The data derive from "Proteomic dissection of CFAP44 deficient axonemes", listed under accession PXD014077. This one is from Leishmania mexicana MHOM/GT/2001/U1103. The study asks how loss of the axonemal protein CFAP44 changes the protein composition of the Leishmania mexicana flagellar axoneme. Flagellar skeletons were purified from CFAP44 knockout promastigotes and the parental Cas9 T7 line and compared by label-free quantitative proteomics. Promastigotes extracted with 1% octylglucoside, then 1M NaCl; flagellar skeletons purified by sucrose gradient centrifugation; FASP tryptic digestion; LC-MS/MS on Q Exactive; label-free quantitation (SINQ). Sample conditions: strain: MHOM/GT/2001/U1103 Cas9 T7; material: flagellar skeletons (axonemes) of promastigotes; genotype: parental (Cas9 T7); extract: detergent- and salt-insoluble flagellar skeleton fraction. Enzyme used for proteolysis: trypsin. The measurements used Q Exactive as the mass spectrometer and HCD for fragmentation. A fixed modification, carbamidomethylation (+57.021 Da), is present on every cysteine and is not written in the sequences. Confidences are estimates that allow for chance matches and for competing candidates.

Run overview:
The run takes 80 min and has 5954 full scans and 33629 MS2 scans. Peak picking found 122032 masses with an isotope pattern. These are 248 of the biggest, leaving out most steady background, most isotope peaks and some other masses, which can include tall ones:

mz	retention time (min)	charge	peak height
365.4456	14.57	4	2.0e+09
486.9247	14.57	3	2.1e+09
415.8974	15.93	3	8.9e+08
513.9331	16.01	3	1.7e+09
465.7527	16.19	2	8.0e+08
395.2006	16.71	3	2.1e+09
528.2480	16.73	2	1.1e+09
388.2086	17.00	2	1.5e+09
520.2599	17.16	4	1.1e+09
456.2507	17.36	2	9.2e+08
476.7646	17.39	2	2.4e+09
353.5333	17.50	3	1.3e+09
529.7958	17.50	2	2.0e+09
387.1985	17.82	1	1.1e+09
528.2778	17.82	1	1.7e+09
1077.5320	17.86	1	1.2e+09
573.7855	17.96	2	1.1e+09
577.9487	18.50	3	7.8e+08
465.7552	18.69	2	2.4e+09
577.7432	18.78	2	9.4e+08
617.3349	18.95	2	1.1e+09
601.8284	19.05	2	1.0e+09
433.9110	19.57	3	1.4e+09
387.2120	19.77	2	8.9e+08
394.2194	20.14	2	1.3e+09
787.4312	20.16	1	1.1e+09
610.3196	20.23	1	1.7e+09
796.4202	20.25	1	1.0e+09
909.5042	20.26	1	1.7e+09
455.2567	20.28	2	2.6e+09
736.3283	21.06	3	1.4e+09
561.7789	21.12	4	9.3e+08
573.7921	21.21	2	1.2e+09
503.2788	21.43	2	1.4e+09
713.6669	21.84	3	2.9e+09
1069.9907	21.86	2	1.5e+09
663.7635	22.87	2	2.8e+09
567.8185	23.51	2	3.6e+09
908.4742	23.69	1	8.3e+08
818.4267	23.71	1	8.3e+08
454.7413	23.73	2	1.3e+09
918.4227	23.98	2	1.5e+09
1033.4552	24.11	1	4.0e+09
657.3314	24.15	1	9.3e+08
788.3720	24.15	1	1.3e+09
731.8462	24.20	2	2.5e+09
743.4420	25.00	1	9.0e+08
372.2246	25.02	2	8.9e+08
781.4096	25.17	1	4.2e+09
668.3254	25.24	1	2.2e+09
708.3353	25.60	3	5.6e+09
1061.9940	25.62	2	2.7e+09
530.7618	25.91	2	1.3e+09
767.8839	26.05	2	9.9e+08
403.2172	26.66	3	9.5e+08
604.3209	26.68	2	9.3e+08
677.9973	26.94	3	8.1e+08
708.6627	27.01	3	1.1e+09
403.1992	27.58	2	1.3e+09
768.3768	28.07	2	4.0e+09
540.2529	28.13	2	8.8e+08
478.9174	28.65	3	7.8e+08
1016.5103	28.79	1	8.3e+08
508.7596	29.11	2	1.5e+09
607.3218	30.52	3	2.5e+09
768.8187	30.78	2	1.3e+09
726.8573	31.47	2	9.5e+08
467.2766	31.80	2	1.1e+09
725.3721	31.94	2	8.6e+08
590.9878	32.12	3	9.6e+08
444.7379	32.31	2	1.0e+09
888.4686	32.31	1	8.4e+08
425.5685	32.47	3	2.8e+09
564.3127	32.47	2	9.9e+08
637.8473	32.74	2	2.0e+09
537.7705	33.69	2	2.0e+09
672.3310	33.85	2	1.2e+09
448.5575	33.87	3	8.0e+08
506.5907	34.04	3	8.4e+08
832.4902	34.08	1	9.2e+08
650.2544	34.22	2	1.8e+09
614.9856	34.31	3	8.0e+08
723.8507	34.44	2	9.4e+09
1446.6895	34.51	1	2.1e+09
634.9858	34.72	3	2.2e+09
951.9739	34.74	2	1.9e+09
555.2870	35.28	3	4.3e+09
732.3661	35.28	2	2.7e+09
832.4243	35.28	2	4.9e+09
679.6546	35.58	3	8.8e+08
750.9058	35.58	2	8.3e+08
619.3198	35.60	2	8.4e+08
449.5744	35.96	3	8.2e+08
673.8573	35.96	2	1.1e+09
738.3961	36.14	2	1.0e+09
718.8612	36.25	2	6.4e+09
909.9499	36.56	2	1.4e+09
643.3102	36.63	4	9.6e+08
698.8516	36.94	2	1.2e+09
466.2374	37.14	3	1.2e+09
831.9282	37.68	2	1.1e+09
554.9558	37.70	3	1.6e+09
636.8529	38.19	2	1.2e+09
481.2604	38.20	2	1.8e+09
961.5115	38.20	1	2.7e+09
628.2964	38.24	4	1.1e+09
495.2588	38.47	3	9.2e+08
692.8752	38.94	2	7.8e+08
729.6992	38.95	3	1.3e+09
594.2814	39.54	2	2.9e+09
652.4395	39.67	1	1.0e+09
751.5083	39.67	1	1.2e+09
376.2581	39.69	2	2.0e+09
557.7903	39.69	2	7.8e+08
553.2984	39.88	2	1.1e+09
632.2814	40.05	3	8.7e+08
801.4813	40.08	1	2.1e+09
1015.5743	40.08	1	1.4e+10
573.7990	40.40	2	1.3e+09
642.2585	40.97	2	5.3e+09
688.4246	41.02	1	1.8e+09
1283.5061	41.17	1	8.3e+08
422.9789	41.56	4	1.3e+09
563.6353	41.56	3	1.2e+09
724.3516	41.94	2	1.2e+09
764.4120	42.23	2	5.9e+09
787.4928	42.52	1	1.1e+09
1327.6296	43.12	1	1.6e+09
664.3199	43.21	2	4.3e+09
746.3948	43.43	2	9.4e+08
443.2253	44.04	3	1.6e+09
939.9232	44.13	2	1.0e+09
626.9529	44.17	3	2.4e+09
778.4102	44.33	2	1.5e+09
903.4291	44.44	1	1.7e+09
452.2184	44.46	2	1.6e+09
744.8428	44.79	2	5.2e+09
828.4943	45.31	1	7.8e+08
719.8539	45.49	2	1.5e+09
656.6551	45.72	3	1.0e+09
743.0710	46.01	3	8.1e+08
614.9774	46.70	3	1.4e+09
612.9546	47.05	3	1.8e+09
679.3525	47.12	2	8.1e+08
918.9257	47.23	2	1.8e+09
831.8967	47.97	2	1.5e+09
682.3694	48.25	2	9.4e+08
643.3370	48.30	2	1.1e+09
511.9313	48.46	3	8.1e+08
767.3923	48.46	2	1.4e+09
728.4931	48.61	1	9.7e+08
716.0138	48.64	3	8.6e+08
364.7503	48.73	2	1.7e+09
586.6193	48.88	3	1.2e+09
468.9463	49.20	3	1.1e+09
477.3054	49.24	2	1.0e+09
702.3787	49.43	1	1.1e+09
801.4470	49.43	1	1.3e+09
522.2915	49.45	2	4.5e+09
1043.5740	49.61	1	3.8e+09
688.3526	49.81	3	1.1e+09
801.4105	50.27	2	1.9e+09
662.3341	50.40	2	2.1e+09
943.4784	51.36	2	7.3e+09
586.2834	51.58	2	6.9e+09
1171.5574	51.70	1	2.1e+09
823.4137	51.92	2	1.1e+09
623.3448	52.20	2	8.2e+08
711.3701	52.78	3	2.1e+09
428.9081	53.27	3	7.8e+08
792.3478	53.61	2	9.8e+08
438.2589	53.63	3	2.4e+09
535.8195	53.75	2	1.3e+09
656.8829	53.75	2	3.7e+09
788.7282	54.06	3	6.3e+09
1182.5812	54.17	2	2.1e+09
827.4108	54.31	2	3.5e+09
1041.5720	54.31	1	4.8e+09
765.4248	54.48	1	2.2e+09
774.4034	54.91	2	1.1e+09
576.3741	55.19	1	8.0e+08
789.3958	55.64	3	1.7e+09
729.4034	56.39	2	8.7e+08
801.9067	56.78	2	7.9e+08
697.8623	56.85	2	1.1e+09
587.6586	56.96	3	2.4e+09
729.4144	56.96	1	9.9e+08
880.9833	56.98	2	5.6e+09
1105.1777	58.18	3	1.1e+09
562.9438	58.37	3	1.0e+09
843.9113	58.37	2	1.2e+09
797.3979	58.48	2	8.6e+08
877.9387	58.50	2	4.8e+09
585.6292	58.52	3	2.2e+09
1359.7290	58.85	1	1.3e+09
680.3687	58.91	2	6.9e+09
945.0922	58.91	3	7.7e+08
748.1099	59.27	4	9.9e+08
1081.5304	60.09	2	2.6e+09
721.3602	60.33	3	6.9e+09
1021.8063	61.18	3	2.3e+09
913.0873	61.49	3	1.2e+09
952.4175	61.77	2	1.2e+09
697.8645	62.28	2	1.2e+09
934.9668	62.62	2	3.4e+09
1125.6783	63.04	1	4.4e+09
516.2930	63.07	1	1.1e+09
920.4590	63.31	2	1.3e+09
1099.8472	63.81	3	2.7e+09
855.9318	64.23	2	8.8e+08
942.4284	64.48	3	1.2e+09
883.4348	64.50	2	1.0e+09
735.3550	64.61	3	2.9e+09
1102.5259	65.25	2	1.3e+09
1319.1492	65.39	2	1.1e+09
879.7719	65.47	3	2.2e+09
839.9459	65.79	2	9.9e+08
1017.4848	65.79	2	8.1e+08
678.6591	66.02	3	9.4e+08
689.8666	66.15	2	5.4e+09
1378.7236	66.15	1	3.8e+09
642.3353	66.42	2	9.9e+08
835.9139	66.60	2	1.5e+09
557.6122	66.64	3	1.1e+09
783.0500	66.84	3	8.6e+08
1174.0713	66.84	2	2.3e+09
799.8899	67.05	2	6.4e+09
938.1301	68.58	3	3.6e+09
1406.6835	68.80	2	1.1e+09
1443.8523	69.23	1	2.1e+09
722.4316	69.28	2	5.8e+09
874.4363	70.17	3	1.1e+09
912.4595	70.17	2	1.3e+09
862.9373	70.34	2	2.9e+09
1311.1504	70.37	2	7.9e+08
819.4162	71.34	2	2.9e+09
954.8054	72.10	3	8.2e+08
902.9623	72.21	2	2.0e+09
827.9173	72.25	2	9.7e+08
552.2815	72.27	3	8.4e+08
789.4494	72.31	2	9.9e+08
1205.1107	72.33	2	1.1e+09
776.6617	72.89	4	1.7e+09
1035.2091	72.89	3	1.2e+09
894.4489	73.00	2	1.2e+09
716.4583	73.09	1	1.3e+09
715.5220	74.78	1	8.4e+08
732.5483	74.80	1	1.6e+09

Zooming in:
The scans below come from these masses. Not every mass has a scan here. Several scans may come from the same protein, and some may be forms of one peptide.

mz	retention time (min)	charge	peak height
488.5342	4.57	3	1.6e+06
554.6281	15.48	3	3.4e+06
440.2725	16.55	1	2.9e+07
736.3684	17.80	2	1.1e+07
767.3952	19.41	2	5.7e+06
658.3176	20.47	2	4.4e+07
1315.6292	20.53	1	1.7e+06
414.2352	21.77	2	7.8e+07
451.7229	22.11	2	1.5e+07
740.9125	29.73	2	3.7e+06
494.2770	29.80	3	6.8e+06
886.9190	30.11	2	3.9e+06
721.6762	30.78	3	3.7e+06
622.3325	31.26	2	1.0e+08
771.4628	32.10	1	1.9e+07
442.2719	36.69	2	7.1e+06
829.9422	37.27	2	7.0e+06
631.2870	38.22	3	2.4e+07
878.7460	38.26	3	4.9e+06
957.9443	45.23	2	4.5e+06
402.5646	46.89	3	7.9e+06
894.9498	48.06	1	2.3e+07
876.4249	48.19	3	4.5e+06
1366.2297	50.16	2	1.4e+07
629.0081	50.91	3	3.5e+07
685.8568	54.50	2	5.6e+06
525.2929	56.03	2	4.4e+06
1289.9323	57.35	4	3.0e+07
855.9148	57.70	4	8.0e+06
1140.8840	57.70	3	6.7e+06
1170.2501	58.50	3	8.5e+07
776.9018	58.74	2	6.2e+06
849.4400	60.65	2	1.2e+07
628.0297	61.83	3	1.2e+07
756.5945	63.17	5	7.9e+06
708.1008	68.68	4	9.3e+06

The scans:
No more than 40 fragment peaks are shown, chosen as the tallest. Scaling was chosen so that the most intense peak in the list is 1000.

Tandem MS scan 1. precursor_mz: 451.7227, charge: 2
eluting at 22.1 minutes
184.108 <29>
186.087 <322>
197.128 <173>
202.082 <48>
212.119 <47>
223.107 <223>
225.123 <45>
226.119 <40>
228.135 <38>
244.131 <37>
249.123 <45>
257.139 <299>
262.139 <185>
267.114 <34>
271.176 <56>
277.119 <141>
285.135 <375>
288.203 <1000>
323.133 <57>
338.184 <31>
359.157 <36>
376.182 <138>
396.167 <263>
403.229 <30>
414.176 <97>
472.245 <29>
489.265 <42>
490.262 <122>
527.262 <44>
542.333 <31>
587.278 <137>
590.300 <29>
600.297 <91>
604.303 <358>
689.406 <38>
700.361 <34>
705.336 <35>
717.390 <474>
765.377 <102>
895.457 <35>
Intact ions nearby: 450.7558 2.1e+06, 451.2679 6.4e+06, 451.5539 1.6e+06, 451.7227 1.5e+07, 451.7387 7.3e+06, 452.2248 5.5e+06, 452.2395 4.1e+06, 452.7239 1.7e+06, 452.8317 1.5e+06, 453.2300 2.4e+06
Interpreted peaks:
262.139 y2 +DK
376.182 y3 +N
489.265 y4 +L
765.377 y6 +FE
285.135 b2 +HF
414.176 b3 +E
527.262 b4 +L
244.131 y2-H2O
359.157 y3-NH3
472.245 y4-NH3
600.297 y5-H2O
396.167 b3-H2O
257.139 a2
Possible identities:
- HFELNDK, probability 0.99

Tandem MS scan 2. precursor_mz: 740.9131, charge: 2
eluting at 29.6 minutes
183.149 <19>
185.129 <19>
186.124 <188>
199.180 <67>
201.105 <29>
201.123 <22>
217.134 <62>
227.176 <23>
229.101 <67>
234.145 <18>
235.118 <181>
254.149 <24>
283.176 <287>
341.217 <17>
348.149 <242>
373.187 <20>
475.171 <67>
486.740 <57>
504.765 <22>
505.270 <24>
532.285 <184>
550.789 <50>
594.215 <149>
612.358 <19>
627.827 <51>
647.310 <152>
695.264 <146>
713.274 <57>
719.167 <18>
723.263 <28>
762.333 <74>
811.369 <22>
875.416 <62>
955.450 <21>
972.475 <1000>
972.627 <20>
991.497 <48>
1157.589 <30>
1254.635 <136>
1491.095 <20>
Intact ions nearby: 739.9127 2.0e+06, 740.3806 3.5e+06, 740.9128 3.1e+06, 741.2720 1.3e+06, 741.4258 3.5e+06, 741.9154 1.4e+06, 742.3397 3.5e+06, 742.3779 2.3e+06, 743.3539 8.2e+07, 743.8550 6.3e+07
Interpreted peaks:
532.285 y5
647.310 y6 +D
762.333 y7 +D
875.416 y8 +L
972.475 y9 +P
486.740 y9²⁺
550.789 y10²⁺ +K
1157.589 y11 +G
1254.635 y12 +P
627.827 y12²⁺
227.176 b2 +IL
955.450 y9-NH3
199.180 a2
186.124 internal-GK
283.176 internal-PGK
Possible identities:
- ILPGKPLDDANTAR, probability 0.99

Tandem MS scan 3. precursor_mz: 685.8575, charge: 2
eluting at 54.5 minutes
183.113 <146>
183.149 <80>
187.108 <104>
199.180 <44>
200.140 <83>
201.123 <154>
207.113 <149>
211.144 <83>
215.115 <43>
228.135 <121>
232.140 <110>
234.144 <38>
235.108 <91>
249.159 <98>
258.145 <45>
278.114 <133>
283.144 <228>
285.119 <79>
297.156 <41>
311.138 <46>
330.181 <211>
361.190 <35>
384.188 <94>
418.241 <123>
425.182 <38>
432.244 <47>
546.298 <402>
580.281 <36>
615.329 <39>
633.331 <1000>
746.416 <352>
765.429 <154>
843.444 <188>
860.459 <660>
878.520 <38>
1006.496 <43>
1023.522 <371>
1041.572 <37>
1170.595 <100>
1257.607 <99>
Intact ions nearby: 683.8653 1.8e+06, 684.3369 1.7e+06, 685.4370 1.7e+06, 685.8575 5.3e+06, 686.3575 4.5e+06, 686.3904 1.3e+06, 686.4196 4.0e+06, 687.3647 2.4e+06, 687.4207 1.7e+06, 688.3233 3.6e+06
Interpreted peaks:
232.140 y2 +GR
418.241 y4 +SV
546.298 y6 +GA
633.331 y7 +S
746.416 y8 +L
860.459 y9 +N
1023.522 y10 +Y
1170.595 y11 +F
201.123 b2 +LS
215.115 y2-NH3
1006.496 y10-NH3
183.113 b2-H2O
330.181 b3-H2O
187.108 internal-SV
200.140 internal-NL-CO
207.113 internal-SF-CO
228.135 internal-NL
235.108 internal-SF
258.145 internal-LSG
278.114 internal-YN
283.144 internal-FY-CO
311.138 internal-FY
425.182 internal-FYN
Possible identities:
- LSFYNLSGASVGR, probability 0.99

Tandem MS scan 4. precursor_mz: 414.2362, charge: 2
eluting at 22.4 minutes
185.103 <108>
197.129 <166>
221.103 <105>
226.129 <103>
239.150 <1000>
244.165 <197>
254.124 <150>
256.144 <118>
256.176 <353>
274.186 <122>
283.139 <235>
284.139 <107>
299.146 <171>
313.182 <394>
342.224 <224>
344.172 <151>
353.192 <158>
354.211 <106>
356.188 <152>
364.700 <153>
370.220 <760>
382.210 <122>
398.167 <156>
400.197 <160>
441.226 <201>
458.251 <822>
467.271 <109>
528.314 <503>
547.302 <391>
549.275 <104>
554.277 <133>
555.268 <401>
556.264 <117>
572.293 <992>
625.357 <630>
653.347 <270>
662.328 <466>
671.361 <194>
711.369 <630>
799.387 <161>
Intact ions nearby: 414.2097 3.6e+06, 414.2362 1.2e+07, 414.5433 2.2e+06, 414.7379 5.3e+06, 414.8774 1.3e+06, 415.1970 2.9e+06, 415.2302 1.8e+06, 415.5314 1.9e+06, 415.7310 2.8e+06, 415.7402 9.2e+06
Interpreted peaks:
528.314 y5
256.144 y5-NH3²⁺
Possible identities:
- AIDPANVK, probability 0.60

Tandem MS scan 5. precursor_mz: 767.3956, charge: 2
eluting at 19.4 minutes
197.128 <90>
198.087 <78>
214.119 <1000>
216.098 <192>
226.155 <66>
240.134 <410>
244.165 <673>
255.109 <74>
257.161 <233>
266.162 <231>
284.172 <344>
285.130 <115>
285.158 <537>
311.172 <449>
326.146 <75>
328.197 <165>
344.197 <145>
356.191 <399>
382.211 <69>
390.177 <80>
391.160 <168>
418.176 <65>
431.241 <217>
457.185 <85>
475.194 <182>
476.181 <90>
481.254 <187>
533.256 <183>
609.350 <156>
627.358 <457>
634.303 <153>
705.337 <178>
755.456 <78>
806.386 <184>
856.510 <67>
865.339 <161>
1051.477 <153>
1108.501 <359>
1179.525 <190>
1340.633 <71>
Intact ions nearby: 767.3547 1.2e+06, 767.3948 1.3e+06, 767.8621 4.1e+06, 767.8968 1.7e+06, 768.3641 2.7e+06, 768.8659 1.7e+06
Interpreted peaks:
284.172 y2 +HK
431.241 y3 +F
627.358 y5 +PV
755.456 y6 +K
856.510 y7 +T
216.098 b2 +QS
266.162 y2-H2O
198.087 b2-H2O
255.109 b3-H2O
418.176 b4-H2O
475.194 b5-H2O
476.181 b5-NH3
344.197 internal-PVF
481.254 internal-PVFH
Possible identities:
- QSGYGGQTKPVFHK, probability 0.90
Probable second peptide in the scan: AAAAAAGGGMTATSSDPK [z=2] - b3 214.119, y2 244.165, b4 285.158, b5 356.191, y5 533.256, y6 634.303, y7 705.337, y8 806.386, y11 1051.477, y12 1108.501, y13 1179.525

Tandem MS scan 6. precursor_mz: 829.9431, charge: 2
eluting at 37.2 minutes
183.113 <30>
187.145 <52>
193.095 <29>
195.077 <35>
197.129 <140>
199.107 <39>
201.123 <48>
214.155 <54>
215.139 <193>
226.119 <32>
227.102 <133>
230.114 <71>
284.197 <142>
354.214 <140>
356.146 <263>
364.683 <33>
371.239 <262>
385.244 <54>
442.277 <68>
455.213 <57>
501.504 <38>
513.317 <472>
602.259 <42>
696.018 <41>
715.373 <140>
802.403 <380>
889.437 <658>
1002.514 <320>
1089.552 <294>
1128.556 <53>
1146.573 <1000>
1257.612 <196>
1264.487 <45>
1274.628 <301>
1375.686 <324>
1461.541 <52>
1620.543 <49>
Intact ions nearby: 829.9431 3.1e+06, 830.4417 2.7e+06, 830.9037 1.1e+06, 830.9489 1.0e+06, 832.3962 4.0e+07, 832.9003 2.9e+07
Interpreted peaks: -
Possible identities: unassigned

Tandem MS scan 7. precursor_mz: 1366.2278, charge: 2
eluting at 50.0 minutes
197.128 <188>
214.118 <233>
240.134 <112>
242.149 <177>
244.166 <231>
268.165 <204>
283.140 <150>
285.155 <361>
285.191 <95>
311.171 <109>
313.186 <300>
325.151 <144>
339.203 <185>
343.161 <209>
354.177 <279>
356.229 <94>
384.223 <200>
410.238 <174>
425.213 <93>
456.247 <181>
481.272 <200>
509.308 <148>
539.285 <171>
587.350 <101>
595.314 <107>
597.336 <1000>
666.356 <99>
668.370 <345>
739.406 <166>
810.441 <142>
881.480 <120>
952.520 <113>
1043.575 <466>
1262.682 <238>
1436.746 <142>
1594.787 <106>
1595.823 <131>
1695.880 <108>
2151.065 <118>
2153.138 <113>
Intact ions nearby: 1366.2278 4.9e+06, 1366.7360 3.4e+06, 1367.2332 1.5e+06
Interpreted peaks: -
Possible identities: no reliable match

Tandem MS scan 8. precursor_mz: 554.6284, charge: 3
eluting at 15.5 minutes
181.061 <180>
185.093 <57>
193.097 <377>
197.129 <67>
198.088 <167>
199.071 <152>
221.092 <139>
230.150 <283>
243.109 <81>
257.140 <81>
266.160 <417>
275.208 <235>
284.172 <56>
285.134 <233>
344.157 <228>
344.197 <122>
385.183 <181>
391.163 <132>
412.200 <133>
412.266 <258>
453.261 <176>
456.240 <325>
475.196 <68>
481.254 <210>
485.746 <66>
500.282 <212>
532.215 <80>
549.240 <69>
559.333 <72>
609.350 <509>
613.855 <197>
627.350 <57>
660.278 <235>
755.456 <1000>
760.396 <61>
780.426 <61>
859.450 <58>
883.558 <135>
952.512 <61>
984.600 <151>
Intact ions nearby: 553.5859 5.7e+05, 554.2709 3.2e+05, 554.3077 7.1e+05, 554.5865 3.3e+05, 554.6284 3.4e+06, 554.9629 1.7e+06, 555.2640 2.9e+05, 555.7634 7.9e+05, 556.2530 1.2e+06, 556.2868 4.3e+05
Relative to scan 5, this peptide measures about 128.09 Da heavier. Moved by the same mass: scan 5's y2 to 412.266 (y3 here), y3 to 559.333 (y4 here), y5 to 755.456 (y6 here), y6 to 883.558 (y7 here), y7 to 984.600 (y8 here).
Interpreted peaks:
275.208 y2 +KK
412.266 y3 +H
559.333 y4 +F
755.456 y6 +PV
883.558 y7 +K
984.600 y8 +T
613.855 y11²⁺ +GGQ
198.088 b2-H2O
199.071 b2-NH3
475.196 b5-H2O
532.215 b6-H2O
660.278 b7-H2O
243.109 internal-GGQ
344.157 internal-GGQT
344.197 internal-PVF
481.254 internal-PVFH
609.350 internal-PVFHK
Possible identities:
- QSGYGGQTKPVFHKK, probability 0.99

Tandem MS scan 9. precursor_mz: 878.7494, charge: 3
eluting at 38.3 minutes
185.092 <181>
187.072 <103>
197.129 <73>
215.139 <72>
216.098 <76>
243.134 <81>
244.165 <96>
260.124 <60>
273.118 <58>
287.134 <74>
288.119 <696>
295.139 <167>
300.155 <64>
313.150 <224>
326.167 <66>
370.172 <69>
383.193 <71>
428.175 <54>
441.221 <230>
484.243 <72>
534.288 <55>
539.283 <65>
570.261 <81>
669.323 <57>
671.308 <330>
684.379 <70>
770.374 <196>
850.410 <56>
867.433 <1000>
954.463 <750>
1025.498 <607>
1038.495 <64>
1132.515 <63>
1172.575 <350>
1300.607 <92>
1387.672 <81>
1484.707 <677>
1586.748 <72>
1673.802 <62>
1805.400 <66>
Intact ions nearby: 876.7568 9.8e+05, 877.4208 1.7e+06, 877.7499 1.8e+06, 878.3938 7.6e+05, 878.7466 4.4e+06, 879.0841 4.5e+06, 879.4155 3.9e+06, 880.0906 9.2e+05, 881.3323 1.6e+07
Interpreted peaks:
441.221 y3 +HER
570.261 y4 +E
671.308 y5 +T
770.374 y6 +V
867.433 y7 +P
954.463 y8 +S
1025.498 y9 +A
1172.575 y10 +F
1300.607 y11 +Q
1387.672 y12 +S
1484.707 y13 +P
1038.495 y20²⁺
288.119 b3 +TGE
287.134 y2-NH3
850.410 y7-NH3
383.193 b4-H2O
484.243 b5-H2O
669.323 b8-H2O
1132.515 b13-H2O
260.124 a3
185.092 internal-PS
187.072 internal-GE
197.129 internal-PV
215.139 internal-LT
216.098 internal-SQ
243.134 internal-EL
295.139 internal-PSQ-H2O
300.155 internal-GEL
313.150 internal-PSQ
Possible identities:
- TGELTGGATSSSTPSQFASPVTEHER, probability 0.99

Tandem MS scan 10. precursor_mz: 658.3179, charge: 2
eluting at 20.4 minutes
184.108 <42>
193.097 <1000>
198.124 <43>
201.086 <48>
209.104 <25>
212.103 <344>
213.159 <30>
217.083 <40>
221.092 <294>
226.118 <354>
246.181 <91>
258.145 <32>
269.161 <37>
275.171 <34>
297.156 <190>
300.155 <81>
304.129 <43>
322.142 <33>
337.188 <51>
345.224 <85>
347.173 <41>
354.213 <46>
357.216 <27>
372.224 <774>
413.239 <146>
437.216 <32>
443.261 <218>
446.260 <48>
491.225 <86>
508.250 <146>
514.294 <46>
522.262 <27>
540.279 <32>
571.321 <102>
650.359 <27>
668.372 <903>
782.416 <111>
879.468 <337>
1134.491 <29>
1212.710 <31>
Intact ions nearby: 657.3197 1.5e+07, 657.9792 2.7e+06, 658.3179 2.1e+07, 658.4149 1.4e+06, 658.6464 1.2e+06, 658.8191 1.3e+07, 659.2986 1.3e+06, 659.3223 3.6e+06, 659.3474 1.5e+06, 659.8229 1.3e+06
Interpreted peaks:
275.171 y2 +QK
372.224 y3 +P
443.261 y4 +A
514.294 y5 +A
571.321 y6 +G
668.372 y7 +P
782.416 y8 +N
879.468 y9 +P
221.092 b2 +GY
322.142 b3 +T
258.145 y2-NH3
354.213 y3-H2O
304.129 b3-H2O
193.097 a2
184.108 internal-PN-CO
198.124 internal-PQ-CO
212.103 internal-PN
217.083 internal-TD
226.118 internal-PQ
297.156 internal-APQ
437.216 internal-PNPGA
508.250 internal-PNPGAA
Possible identities:
- GYTDPNPGAAPQK, probability 0.99

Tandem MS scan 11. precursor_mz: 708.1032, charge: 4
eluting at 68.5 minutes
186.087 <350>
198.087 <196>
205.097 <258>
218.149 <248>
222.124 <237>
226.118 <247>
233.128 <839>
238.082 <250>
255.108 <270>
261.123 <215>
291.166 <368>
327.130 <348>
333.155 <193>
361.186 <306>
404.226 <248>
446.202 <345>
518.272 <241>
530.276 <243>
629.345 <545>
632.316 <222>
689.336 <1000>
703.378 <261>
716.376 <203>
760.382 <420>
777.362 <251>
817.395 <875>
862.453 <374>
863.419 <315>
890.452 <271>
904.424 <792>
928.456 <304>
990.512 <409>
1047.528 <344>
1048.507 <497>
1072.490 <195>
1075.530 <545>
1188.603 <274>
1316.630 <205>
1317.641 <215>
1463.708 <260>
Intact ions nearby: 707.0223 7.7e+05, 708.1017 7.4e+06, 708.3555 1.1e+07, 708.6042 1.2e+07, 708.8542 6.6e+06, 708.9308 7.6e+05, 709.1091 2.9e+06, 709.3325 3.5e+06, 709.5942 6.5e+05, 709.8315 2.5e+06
Interpreted peaks: -
Possible identities: not identified

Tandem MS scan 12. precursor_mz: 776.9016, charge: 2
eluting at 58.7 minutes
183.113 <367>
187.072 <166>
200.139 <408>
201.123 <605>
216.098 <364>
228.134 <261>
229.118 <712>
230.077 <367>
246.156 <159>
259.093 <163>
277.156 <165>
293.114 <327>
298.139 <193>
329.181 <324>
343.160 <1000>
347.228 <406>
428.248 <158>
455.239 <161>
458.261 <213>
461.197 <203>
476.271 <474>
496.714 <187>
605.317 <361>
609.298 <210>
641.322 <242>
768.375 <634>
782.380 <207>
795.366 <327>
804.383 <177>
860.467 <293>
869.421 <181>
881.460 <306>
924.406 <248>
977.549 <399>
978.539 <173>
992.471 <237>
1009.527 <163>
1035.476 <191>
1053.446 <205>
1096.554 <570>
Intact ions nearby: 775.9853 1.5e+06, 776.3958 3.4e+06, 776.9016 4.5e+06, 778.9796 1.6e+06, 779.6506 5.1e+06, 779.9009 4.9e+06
Interpreted peaks:
347.228 y3 +SLK
476.271 y4 +E
605.317 y5 +E
768.375 y6 +Y
881.460 y7 +L
1009.527 y8 +Q
1096.554 y9 +S
229.118 b2 +LD
343.160 b3 +N
458.261 y4-H2O
201.123 a2
200.139 internal-NL-CO
216.098 internal-SQ
228.134 internal-NL
230.077 internal-DN
259.093 internal-EE
277.156 internal-LY
293.114 internal-YE
329.181 internal-LSQ
Possible identities:
- LDNLSQLYEESLK as its M+1 isotope, probability 0.99

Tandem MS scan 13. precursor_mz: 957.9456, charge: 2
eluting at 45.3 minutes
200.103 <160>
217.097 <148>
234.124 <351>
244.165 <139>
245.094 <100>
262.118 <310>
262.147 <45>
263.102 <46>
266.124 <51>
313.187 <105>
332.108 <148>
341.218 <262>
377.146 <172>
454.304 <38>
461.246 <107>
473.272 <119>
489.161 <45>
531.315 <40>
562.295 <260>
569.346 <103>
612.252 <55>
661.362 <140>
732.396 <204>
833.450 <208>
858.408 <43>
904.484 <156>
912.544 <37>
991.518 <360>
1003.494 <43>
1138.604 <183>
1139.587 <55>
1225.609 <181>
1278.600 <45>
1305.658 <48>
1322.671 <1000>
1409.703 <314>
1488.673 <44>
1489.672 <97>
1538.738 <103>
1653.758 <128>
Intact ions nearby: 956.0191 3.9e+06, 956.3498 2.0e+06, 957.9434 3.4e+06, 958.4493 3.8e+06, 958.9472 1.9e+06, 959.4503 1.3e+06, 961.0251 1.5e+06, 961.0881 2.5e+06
Interpreted peaks:
262.147 y2 +SR
461.246 y4 +AQ
562.295 y5 +T
661.362 y6 +V
732.396 y7 +A
833.450 y8 +T
904.484 y9 +A
991.518 y10 +S
1225.609 y12 +SF
1322.671 y13 +P
1409.703 y14 +S
1538.738 y15 +E
262.118 b2 +NF
377.146 b3 +D
245.094 b2-NH3
489.161 b4-NH3
234.124 a2
200.103 internal-AQ
263.102 internal-FD
332.108 internal-DES
Possible identities:
- NFDESPSFSATAVTAQSR, probability 0.99

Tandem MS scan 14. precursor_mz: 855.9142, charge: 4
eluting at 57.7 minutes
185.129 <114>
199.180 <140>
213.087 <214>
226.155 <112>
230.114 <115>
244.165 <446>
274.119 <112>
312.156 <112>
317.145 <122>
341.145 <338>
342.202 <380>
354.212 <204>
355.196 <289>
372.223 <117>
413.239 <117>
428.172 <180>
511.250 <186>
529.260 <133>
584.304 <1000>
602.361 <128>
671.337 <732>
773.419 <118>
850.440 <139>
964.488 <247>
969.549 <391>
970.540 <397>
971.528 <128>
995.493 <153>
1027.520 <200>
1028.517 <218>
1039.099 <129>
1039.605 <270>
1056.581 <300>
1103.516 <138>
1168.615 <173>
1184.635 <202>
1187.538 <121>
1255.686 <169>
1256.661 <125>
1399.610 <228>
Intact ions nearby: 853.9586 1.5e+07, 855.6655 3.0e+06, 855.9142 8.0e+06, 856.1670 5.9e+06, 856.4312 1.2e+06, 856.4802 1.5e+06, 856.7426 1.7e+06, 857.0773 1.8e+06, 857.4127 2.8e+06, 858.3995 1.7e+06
Interpreted peaks:
244.165 y2 +PK
372.223 y3 +Q
584.304 y5 +PD
671.337 y6 +S
1027.520 y9 +GIW
529.260 b5
850.440 b8 +LAH
964.488 b9 +N
1103.516 b22²⁺
226.155 y2-H2O
354.212 y3-H2O
355.196 y3-NH3
312.156 b3-H2O
511.250 b5-H2O
185.129 internal-AL
213.087 internal-PD
274.119 internal-WS
341.145 internal-PDQ
1028.517 y9+i
Possible identities:
- ESIQALAHNPSSSHLASVSSSDWGIWSPDQPK as its M+2 isotope, probability 0.90

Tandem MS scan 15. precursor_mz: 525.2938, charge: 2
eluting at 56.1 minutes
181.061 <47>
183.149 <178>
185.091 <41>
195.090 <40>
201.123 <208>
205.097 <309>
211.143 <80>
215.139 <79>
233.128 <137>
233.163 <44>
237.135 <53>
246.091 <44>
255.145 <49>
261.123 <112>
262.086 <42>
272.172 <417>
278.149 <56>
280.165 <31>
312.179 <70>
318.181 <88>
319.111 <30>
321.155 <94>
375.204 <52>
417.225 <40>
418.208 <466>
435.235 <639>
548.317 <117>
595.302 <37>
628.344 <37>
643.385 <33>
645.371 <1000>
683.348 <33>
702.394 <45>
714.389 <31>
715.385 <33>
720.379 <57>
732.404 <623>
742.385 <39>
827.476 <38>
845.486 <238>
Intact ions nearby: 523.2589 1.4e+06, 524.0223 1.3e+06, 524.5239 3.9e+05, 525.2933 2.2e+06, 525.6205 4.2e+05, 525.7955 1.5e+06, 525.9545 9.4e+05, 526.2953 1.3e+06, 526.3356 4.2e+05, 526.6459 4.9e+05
Interpreted peaks:
435.235 y3 +PYR
548.317 y4 +I
645.371 y5 +P
732.404 y6 +S
845.486 y7 +L
205.097 b2 +GF
318.181 b3 +L
321.155 y2-NH3
417.225 y3-H2O
418.208 y3-NH3
628.344 y5-NH3
714.389 y6-H2O
827.476 y7-H2O
183.149 internal-PI-CO
185.091 internal-SP
201.123 internal-LS
211.143 internal-PI
233.128 internal-PY-CO
261.123 internal-PY
Possible identities:
- GFLSPIPYR, probability 0.99

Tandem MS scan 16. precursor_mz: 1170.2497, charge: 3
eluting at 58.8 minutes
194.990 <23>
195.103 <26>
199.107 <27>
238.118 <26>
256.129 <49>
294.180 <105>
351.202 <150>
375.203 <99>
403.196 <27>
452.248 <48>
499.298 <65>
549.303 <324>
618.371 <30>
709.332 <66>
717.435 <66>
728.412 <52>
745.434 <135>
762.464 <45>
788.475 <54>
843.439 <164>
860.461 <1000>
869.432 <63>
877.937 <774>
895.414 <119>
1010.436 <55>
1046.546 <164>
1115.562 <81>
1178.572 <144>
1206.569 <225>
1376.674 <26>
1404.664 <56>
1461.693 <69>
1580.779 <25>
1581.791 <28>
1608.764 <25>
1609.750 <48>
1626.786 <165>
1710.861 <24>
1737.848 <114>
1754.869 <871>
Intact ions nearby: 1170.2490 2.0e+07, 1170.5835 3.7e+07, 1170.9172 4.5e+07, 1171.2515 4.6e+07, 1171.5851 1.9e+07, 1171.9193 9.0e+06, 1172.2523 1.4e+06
Interpreted peaks: -
Possible identities: no reliable match

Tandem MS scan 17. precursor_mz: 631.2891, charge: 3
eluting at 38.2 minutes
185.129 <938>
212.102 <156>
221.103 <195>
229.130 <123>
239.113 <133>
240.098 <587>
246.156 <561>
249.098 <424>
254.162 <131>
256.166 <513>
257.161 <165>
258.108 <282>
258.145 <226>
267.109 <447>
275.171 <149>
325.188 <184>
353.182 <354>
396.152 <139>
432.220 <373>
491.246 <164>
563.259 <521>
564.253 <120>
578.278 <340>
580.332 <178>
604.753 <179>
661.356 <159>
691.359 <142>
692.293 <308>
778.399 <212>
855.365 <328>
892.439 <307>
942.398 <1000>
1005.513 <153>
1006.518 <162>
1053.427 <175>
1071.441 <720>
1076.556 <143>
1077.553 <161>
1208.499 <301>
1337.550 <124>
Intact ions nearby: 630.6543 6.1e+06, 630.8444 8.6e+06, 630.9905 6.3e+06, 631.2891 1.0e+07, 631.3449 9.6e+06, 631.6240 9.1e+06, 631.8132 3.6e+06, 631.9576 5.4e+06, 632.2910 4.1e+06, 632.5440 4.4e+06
Interpreted peaks: -
Possible identities: no peptide assigned

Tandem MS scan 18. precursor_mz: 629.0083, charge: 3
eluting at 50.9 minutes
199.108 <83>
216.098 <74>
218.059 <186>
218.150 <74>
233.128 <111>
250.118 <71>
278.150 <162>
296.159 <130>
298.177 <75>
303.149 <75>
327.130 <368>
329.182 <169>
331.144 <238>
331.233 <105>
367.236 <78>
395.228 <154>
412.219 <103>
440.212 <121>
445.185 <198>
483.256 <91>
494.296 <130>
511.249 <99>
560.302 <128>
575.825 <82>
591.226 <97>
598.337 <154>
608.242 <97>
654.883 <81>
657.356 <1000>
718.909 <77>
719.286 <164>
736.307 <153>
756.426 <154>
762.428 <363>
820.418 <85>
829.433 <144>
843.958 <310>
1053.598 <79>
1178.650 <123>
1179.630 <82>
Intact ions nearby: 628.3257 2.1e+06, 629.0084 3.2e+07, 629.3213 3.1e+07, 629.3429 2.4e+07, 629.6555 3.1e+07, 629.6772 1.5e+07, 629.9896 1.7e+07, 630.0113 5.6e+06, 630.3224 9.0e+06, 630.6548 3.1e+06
Interpreted peaks:
829.433 y7
598.337 y10²⁺ +PLR
654.883 y11²⁺ +L
718.909 y12²⁺ +Q
762.428 y13²⁺ +S
843.958 y14²⁺ +Y
199.108 b2 +TP
1178.650 y10-NH3
329.182 internal-SQL
Possible identities:
- TPYSQLPLRPVSGQWR, probability 0.90
Probable second peptide in the scan: CGINYQPPTVVPGGDLAK [z=3] - b2 218.059, y2 218.150, b3 331.144, y3 331.233, b4 445.185, y6 560.302, y7 657.356, b6 736.307, y8 756.426, y11 1053.598

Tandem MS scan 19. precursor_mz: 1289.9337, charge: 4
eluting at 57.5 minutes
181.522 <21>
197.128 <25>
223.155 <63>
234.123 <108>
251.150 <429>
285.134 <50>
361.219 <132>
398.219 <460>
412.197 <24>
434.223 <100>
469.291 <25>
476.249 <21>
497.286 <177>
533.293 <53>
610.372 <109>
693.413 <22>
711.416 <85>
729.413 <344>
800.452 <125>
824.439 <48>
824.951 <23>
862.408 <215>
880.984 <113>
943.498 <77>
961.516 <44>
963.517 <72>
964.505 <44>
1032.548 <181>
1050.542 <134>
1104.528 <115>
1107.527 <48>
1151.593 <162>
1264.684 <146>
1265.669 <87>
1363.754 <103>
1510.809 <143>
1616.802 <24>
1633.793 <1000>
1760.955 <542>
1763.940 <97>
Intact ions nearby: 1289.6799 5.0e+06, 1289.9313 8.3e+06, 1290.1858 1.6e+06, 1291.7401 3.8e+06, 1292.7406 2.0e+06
Interpreted peaks: -
Possible identities: none found

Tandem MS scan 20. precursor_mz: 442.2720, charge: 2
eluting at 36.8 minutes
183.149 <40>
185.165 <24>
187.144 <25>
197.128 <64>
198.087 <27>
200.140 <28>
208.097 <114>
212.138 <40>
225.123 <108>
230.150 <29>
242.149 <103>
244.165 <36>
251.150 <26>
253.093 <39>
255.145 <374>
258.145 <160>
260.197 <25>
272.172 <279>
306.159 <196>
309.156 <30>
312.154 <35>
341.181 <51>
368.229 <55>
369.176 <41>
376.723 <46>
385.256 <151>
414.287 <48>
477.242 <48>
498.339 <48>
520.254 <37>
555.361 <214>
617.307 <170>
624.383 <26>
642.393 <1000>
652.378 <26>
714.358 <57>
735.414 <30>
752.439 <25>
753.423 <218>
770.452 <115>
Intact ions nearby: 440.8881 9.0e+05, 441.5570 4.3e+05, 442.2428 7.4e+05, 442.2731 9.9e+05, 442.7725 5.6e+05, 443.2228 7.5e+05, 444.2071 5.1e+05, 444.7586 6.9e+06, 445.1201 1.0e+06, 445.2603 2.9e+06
Interpreted peaks:
272.172 y2 +PR
385.256 y3 +L
498.339 y4 +L
555.361 y5 +G
642.393 y6 +S
770.452 y7 +Q
242.149 b2 +LQ
255.145 y2-NH3
368.229 y3-NH3
624.383 y6-H2O
752.439 y7-H2O
753.423 y7-NH3
376.723 y7-H2O²⁺
225.123 b2-NH3
312.154 b3-NH3
369.176 b4-NH3
258.145 internal-SGL
Possible identities:
- LQSGLLPR, probability 0.99

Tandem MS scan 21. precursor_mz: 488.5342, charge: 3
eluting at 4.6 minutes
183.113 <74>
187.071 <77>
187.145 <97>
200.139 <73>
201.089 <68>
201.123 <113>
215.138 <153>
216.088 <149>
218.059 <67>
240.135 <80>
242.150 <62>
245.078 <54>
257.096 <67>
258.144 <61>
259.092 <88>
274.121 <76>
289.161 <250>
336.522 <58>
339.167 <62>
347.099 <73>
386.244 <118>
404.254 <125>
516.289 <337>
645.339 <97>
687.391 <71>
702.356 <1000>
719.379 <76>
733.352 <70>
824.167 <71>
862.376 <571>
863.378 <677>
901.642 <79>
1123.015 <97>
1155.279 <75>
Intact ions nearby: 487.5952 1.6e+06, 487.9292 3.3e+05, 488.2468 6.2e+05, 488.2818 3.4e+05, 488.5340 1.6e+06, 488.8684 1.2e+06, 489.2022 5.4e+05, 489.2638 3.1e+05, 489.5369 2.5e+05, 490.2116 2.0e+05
Interpreted peaks: -
Possible identities: not identified

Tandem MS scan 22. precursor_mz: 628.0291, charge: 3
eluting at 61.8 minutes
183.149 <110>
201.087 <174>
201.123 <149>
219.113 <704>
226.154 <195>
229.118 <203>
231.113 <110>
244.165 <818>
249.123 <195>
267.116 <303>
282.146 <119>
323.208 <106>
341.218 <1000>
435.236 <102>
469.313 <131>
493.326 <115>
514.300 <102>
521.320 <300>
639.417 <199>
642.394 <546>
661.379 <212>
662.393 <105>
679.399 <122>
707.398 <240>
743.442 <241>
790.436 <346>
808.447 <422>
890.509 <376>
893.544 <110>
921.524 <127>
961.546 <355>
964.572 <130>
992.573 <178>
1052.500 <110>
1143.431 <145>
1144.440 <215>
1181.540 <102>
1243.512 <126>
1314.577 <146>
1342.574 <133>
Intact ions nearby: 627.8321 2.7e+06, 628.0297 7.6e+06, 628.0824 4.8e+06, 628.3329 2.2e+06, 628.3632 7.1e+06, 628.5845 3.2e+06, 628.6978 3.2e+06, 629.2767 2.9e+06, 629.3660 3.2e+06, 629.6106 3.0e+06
Interpreted peaks:
642.394 y5
743.442 y6 +T
890.509 y7 +F
961.546 y8 +A
521.320 b5
707.398 b6 +W
808.447 b7 +T
921.524 b8 +L
992.573 b9 +A
790.436 b7-H2O
493.326 a5
679.399 a6
964.572 a9
Possible identities:
- RPAPVWTLAFTPLREK, probability 0.90

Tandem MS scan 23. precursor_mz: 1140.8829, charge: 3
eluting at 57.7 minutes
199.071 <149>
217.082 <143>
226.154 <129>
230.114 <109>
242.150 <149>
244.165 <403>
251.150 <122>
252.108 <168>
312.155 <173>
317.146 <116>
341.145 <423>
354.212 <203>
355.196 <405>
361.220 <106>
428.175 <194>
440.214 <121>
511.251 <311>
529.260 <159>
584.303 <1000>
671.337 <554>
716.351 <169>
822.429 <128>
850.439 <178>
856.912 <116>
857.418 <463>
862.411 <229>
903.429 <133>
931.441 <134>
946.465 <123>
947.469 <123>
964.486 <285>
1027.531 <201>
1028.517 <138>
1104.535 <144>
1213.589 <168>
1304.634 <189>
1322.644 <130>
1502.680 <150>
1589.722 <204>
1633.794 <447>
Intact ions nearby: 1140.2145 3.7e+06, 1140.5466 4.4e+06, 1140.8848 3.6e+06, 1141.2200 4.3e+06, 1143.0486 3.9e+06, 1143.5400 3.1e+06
Interpreted peaks:
244.165 y2 +PK
584.303 y5 +PDQ
671.337 y6 +S
857.418 y7 +W
1027.531 y9 +GI
1213.589 y10 +W
1502.680 y13 +SSD
1589.722 y14 +S
217.082 b2 +ES
529.260 b5 +IQA
850.439 b8 +LAH
964.486 b9 +N
1322.644 b13
226.154 y2-H2O
354.212 y3-H2O
355.196 y3-NH3
199.071 b2-H2O
312.155 b3-H2O
440.214 b4-H2O
511.251 b5-H2O
946.465 b9-H2O
947.469 b9-NH3
1304.634 b13-H2O
856.912 b17-H2O²⁺
242.150 internal-IQ
251.150 internal-HL
252.108 internal-HN
341.145 internal-PDQ
428.175 internal-SPDQ
Possible identities:
- ESIQALAHNPSSSHLASVSSSDWGIWSPDQPK as its M+2 isotope, probability 0.90

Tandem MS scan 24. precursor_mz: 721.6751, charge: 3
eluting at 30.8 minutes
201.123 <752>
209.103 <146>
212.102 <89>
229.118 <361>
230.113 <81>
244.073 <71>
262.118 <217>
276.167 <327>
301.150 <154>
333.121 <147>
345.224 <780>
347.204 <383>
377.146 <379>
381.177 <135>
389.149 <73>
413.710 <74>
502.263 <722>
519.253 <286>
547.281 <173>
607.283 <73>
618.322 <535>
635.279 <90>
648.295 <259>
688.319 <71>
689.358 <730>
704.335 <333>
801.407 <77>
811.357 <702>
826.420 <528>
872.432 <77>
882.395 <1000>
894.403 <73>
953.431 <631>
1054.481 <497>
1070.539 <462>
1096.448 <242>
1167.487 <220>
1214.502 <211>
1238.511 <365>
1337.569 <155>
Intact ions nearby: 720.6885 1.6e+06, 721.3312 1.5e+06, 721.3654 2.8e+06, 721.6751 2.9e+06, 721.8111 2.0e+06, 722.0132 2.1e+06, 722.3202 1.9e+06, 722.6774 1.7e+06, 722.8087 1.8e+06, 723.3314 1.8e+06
Interpreted peaks:
276.167 y2 +TR
547.281 y5 +AAE
618.322 y6 +A
689.358 y7 +A
826.420 y8 +H
413.710 y8²⁺
635.279 b6
894.403 b9 +STA
1096.448 b11 +SD
1167.487 b12 +A
1238.511 b13 +A
230.113 y4-NH3²⁺
301.150 y6-NH3²⁺
607.283 a6
Possible identities:
- [-17.0265]-QTEVGHSTASDAAVHAAAAETR, probability 0.90

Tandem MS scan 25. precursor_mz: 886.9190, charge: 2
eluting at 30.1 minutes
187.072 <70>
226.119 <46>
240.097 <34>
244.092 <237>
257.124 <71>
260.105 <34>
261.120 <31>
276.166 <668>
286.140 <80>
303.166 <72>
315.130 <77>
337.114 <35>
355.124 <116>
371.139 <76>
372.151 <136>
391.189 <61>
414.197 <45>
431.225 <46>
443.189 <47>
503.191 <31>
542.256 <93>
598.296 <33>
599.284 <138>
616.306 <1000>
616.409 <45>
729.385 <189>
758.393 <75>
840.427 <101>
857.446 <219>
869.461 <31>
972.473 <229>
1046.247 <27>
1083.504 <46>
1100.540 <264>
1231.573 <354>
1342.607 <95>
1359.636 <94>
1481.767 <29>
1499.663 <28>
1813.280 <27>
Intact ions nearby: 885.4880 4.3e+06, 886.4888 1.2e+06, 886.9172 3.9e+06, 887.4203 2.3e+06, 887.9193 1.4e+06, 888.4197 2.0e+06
Interpreted peaks:
276.166 y2 +TR
391.189 y3 +D
616.306 y5 +PQ
729.385 y6 +L
857.446 y7 +Q
972.473 y8 +D
1100.540 y9 +Q
1231.573 y10 +M
1359.636 y11 +Q
286.140 b3 +VAD
414.197 b4 +Q
542.256 b5 +Q
598.296 y5-H2O
599.284 y5-NH3
840.427 y7-NH3
1083.504 y9-NH3
1342.607 y11-NH3
187.072 internal-AD
226.119 internal-PQ
244.092 internal-DQ
257.124 internal-QQ
260.105 internal-QM
315.130 internal-ADQ
372.151 internal-DQQ
443.189 internal-ADQQ
503.191 internal-DQQM
Possible identities:
- VADQQMQDQLPQDTR, probability 0.99

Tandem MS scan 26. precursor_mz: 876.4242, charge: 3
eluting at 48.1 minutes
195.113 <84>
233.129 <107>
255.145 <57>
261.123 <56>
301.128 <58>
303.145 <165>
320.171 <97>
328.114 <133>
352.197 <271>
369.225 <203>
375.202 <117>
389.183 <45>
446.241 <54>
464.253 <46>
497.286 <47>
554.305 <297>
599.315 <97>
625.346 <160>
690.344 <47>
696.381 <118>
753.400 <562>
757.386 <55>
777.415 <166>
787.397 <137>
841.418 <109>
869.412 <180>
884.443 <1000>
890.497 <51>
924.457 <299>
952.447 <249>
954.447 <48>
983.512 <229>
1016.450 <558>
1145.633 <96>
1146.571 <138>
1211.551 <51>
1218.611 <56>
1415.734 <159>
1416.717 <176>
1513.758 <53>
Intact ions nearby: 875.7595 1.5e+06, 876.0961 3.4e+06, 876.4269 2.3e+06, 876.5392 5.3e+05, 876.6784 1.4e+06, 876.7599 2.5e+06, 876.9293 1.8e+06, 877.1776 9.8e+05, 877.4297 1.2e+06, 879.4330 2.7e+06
Interpreted peaks:
369.225 y3 +PPR
497.286 y5 +GA
554.305 y6 +G
625.346 y7 +A
696.381 y8 +A
753.400 y9 +G
884.443 y10 +M
983.512 y11 +V
1146.571 y12 +Y
320.171 b2 +YR
869.412 b7
1016.450 b8 +M[+15.9949]
255.145 y2-NH3
352.197 y3-NH3
303.145 b2-NH3
952.447 b8-CH4SO
841.418 a7
195.113 internal-PP
464.253 internal-PPPTA
Possible identities:
- YRPSTTYM[+15.9949]PPPTAYVMGAAGGAPPR as its M+2 isotope, probability 0.99

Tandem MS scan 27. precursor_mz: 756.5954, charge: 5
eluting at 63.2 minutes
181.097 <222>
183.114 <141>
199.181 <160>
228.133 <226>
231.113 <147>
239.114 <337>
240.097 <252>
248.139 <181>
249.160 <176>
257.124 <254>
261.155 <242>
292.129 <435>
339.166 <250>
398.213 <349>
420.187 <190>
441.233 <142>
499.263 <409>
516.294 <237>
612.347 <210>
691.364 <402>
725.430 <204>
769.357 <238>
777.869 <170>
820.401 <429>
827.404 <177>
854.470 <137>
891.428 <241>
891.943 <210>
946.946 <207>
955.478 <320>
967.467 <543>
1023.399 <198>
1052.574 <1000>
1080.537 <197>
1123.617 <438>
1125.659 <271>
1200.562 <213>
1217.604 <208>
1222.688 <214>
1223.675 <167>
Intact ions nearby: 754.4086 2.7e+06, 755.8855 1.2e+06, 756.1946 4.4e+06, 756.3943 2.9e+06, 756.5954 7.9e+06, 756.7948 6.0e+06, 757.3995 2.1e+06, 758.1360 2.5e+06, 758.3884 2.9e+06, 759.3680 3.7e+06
Interpreted peaks:
261.155 y2 +NK
398.213 y3 +H
499.263 y4 +T
612.347 y5 +L
725.430 y6 +L
854.470 y7 +E
1052.574 y9 +PT
1123.617 y10 +A
1222.688 y11 +V
1217.604 b11
777.869 b14²⁺ +HAE
827.404 b15²⁺ +V
891.428 b16²⁺ +Q
955.478 b17²⁺ +Q
1200.562 b11-NH3
769.357 b14-NH3²⁺
946.946 b17-NH3²⁺
248.139 a2
228.133 internal-VQ
239.114 internal-TH
257.124 internal-QQ
292.129 internal-YQ
420.187 internal-YQQ
441.233 internal-PTEL
Possible identities:
- QFVTADRDANVHAEVQQLLYQQVAPTELLTHNK as its M+2 isotope, probability 0.85

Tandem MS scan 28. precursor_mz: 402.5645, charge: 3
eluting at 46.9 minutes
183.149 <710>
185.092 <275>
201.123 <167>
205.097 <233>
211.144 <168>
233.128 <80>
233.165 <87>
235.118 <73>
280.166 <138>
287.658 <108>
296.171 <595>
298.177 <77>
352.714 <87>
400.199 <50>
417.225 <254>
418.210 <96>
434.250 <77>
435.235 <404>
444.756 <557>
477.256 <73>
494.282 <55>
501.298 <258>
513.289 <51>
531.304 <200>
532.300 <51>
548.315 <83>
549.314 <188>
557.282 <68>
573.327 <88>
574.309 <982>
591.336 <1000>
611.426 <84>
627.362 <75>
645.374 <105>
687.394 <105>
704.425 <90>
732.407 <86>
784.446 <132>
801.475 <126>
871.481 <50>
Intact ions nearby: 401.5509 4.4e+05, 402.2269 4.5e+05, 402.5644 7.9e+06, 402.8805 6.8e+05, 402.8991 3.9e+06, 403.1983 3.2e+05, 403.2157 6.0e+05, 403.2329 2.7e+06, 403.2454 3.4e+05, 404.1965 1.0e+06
Against scan 15, this peptide measures about 156.10 Da heavier. The peaks in common include that scan's b2. Moved by the same mass: scan 15's y3 to 591.336 (y4 here), y4 to 704.425 (y5 here), y5 to 801.475 (y6 here).
Interpreted peaks:
494.282 y3 +YRR
591.336 y4 +P
296.171 y4²⁺
704.425 y5 +I
352.714 y5²⁺
801.475 y6 +P
444.756 y7²⁺ +S
501.298 y8²⁺ +L
205.097 b2 +GF
477.256 y3-NH3
573.327 y4-H2O
574.309 y4-NH3
287.658 y4-NH3²⁺
687.394 y5-NH3
784.446 y6-NH3
871.481 y7-NH3
183.149 internal-PI-CO
185.092 internal-SP
201.123 internal-LS
211.144 internal-PI
280.166 internal-LSP-H2O
298.177 internal-LSP
417.225 internal-PYR
627.362 internal-PIPYR
Possible identities:
- GFLSPIPYRR, probability 0.99

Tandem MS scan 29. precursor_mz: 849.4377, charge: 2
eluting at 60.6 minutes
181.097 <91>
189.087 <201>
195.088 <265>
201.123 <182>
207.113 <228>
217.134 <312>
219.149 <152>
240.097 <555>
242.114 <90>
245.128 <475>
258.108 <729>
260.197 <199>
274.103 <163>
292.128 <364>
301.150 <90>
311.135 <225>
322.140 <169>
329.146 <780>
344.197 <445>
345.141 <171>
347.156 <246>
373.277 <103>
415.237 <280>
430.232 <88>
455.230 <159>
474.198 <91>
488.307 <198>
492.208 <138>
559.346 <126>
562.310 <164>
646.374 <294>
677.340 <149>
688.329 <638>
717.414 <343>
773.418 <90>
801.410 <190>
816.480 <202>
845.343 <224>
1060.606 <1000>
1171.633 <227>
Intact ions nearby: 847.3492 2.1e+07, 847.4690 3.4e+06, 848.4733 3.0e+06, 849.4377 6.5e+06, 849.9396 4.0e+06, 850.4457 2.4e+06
Interpreted peaks:
260.197 y2 +LK
373.277 y3 +I
488.307 y4 +D
559.346 y5 +A
646.374 y6 +S
717.414 y7 +A
816.480 y8 +V
1060.606 y10 +PF
189.087 b2 +ST
347.156 b4 +SA
1171.633 y11-NH3
258.108 b3-H2O
329.146 b4-H2O
492.208 b5-H2O
217.134 internal-PF-CO
245.128 internal-PF
274.103 internal-SAD
292.128 internal-YQ
322.140 internal-SAY
344.197 internal-PFV
345.141 internal-ASAD
Possible identities:
- STSAYQPFVASADILK, probability 0.99

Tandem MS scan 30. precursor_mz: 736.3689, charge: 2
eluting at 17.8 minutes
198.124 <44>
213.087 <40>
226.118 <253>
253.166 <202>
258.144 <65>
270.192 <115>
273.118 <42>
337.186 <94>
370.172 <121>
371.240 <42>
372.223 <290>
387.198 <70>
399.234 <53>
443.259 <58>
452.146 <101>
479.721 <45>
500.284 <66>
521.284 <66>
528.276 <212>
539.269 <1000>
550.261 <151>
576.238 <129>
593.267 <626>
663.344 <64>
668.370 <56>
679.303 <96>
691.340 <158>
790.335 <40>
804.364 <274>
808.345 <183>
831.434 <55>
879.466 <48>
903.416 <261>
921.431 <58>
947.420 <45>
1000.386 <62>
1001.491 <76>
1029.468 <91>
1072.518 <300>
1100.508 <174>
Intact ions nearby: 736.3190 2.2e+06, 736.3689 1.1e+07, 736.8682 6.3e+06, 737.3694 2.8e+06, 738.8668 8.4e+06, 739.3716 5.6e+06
Relative to scan 10, this peptide measures about 156.10 Da heavier. The peaks in common include that scan's y3, y4, y7 and y9.
Interpreted peaks:
372.223 y3 +PQK
443.259 y4 +A
668.370 y7 +PGA
879.466 y9 +PN
593.267 b5
804.364 b7 +PN
479.721 b9²⁺ +PG
1029.468 b10 +A
1100.508 b11 +A
258.144 y2-NH3
539.269 y11-H2O²⁺
576.238 b5-NH3
1072.518 a11
198.124 internal-PQ-CO
213.087 internal-DP
226.118 internal-PQ
Possible identities:
- RGYTDPNPGAAPQK, probability 0.90

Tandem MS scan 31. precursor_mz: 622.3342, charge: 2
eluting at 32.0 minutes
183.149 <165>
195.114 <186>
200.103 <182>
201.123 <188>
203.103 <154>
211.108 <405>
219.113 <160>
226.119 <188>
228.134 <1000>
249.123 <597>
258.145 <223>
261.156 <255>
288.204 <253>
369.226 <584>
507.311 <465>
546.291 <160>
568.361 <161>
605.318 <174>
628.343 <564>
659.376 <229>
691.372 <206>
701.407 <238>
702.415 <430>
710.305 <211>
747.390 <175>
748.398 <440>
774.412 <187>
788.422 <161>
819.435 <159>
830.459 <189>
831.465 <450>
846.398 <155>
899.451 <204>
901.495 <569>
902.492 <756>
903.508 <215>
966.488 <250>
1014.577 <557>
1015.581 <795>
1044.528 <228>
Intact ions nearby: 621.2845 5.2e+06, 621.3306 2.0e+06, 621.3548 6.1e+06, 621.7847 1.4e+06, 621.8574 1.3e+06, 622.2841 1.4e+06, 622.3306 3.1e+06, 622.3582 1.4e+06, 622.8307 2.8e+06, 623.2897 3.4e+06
Interpreted peaks: -
Possible identities: not identified

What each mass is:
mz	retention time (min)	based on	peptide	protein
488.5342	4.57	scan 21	not assigned	-
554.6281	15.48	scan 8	QSGYGGQTKPVFHKK	Putative 60S ribosomal protein L44 (E9APJ1)
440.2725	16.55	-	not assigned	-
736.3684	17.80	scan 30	RGYTDPNPGAAPQK	Uncharacterized protein (E9AKU5)
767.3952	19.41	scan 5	QSGYGGQTKPVFHK	Putative 60S ribosomal protein L44 (E9APJ1)
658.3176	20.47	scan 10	GYTDPNPGAAPQK	Uncharacterized protein (E9AKU5)
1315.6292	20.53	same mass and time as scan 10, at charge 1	GYTDPNPGAAPQK	Uncharacterized protein (E9AKU5)
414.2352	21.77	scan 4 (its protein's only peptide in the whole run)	AIDPANVK (uncertain)	Splicing factor ptsr1-like protein (E9ALA4), if the peptide is right (rests on one peptide)
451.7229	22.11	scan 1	HFELNDK	Putative 60S ribosomal protein L44 (E9APJ1)
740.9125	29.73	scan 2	ILPGKPLDDANTAR	EF-hand domain-containing protein (E9B132)
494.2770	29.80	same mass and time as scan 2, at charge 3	ILPGKPLDDANTAR	EF-hand domain-containing protein (E9B132)
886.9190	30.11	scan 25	VADQQMQDQLPQDTR	EF-hand domain-containing protein (E9B132)
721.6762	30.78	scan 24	[-17.0265]-QTEVGHSTASDAAVHAAAAETR	EF-hand domain-containing protein (E9B132)
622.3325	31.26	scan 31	not assigned	-
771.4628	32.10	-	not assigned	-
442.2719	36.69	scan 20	LQSGLLPR	Nuclear pore complex protein (E9B442)
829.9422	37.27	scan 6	not assigned	-
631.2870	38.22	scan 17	not assigned	-
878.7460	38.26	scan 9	TGELTGGATSSSTPSQFASPVTEHER	Nuclear pore complex protein (E9B442)
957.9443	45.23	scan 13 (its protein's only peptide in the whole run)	NFDESPSFSATAVTAQSR	Uncharacterized protein (E9AYY8) (rests on one peptide)
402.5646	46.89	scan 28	GFLSPIPYRR	Uncharacterized protein (E9AKU5)
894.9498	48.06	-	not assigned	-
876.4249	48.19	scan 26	YRPSTTYM[+15.9949]PPPTAYVMGAAGGAPPR as its M+2 isotope	Uncharacterized protein (E9AKU5)
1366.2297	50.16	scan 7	not assigned	-
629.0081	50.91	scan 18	TPYSQLPLRPVSGQWR	Uncharacterized protein (E9AKU5)
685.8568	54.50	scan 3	LSFYNLSGASVGR	Intraflagellar transport protein 122 homolog (E9ASM0)
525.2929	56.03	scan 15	GFLSPIPYR	Uncharacterized protein (E9AKU5)
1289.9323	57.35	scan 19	not assigned	-
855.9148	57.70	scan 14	ESIQALAHNPSSSHLASVSSSDWGIWSPDQPK as its M+2 isotope	Intraflagellar transport protein 122 homolog (E9ASM0)
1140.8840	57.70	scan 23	ESIQALAHNPSSSHLASVSSSDWGIWSPDQPK as its M+2 isotope	Intraflagellar transport protein 122 homolog (E9ASM0)
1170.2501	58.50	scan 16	not assigned	-
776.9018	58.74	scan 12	LDNLSQLYEESLK as its M+1 isotope	Nuclear pore complex protein (E9B442)
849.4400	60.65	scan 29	STSAYQPFVASADILK	Intraflagellar transport protein 122 homolog (E9ASM0)
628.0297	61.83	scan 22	RPAPVWTLAFTPLREK	Intraflagellar transport protein 122 homolog (E9ASM0)
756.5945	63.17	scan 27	QFVTADRDANVHAEVQQLLYQQVAPTELLTHNK as its M+2 isotope	Nuclear pore complex protein (E9B442)
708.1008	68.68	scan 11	not assigned	-

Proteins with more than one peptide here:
- Scans 1, 5 and 8: 3 peptides of Putative 60S ribosomal protein L44 (LMXM_13_1670, E9APJ1). These scans cover residues 47-61 and 90-96 of its 106 residues.
- Scans 2, 24 and 25: 3 peptides of EF-hand domain-containing protein (LMXM_29_2620, E9B132). These scans cover residues 477-490, 496-510 and 579-600 of its 717 residues.
- Scans 3, 14, 22, 23 and 29: 4 peptides of Intraflagellar transport protein 122 homolog (LMXM_36_1000, E9ASM0). These scans cover residues 100-131, 177-192, 206-218 and 1185-1200 of its 1296 residues.
- Scans 9, 12, 20 and 27: 4 peptides of Nuclear pore complex protein (LMXM_32_2040, E9B442). These scans cover residues 153-165, 288-295, 459-491 and 562-587 of its 787 residues.
- Scans 10, 15, 18, 26, 28 and 30: 6 peptides of Uncharacterized protein (LMXM_06_0660, E9AKU5). These scans cover residues 388-403 and 405-452 of its 634 residues.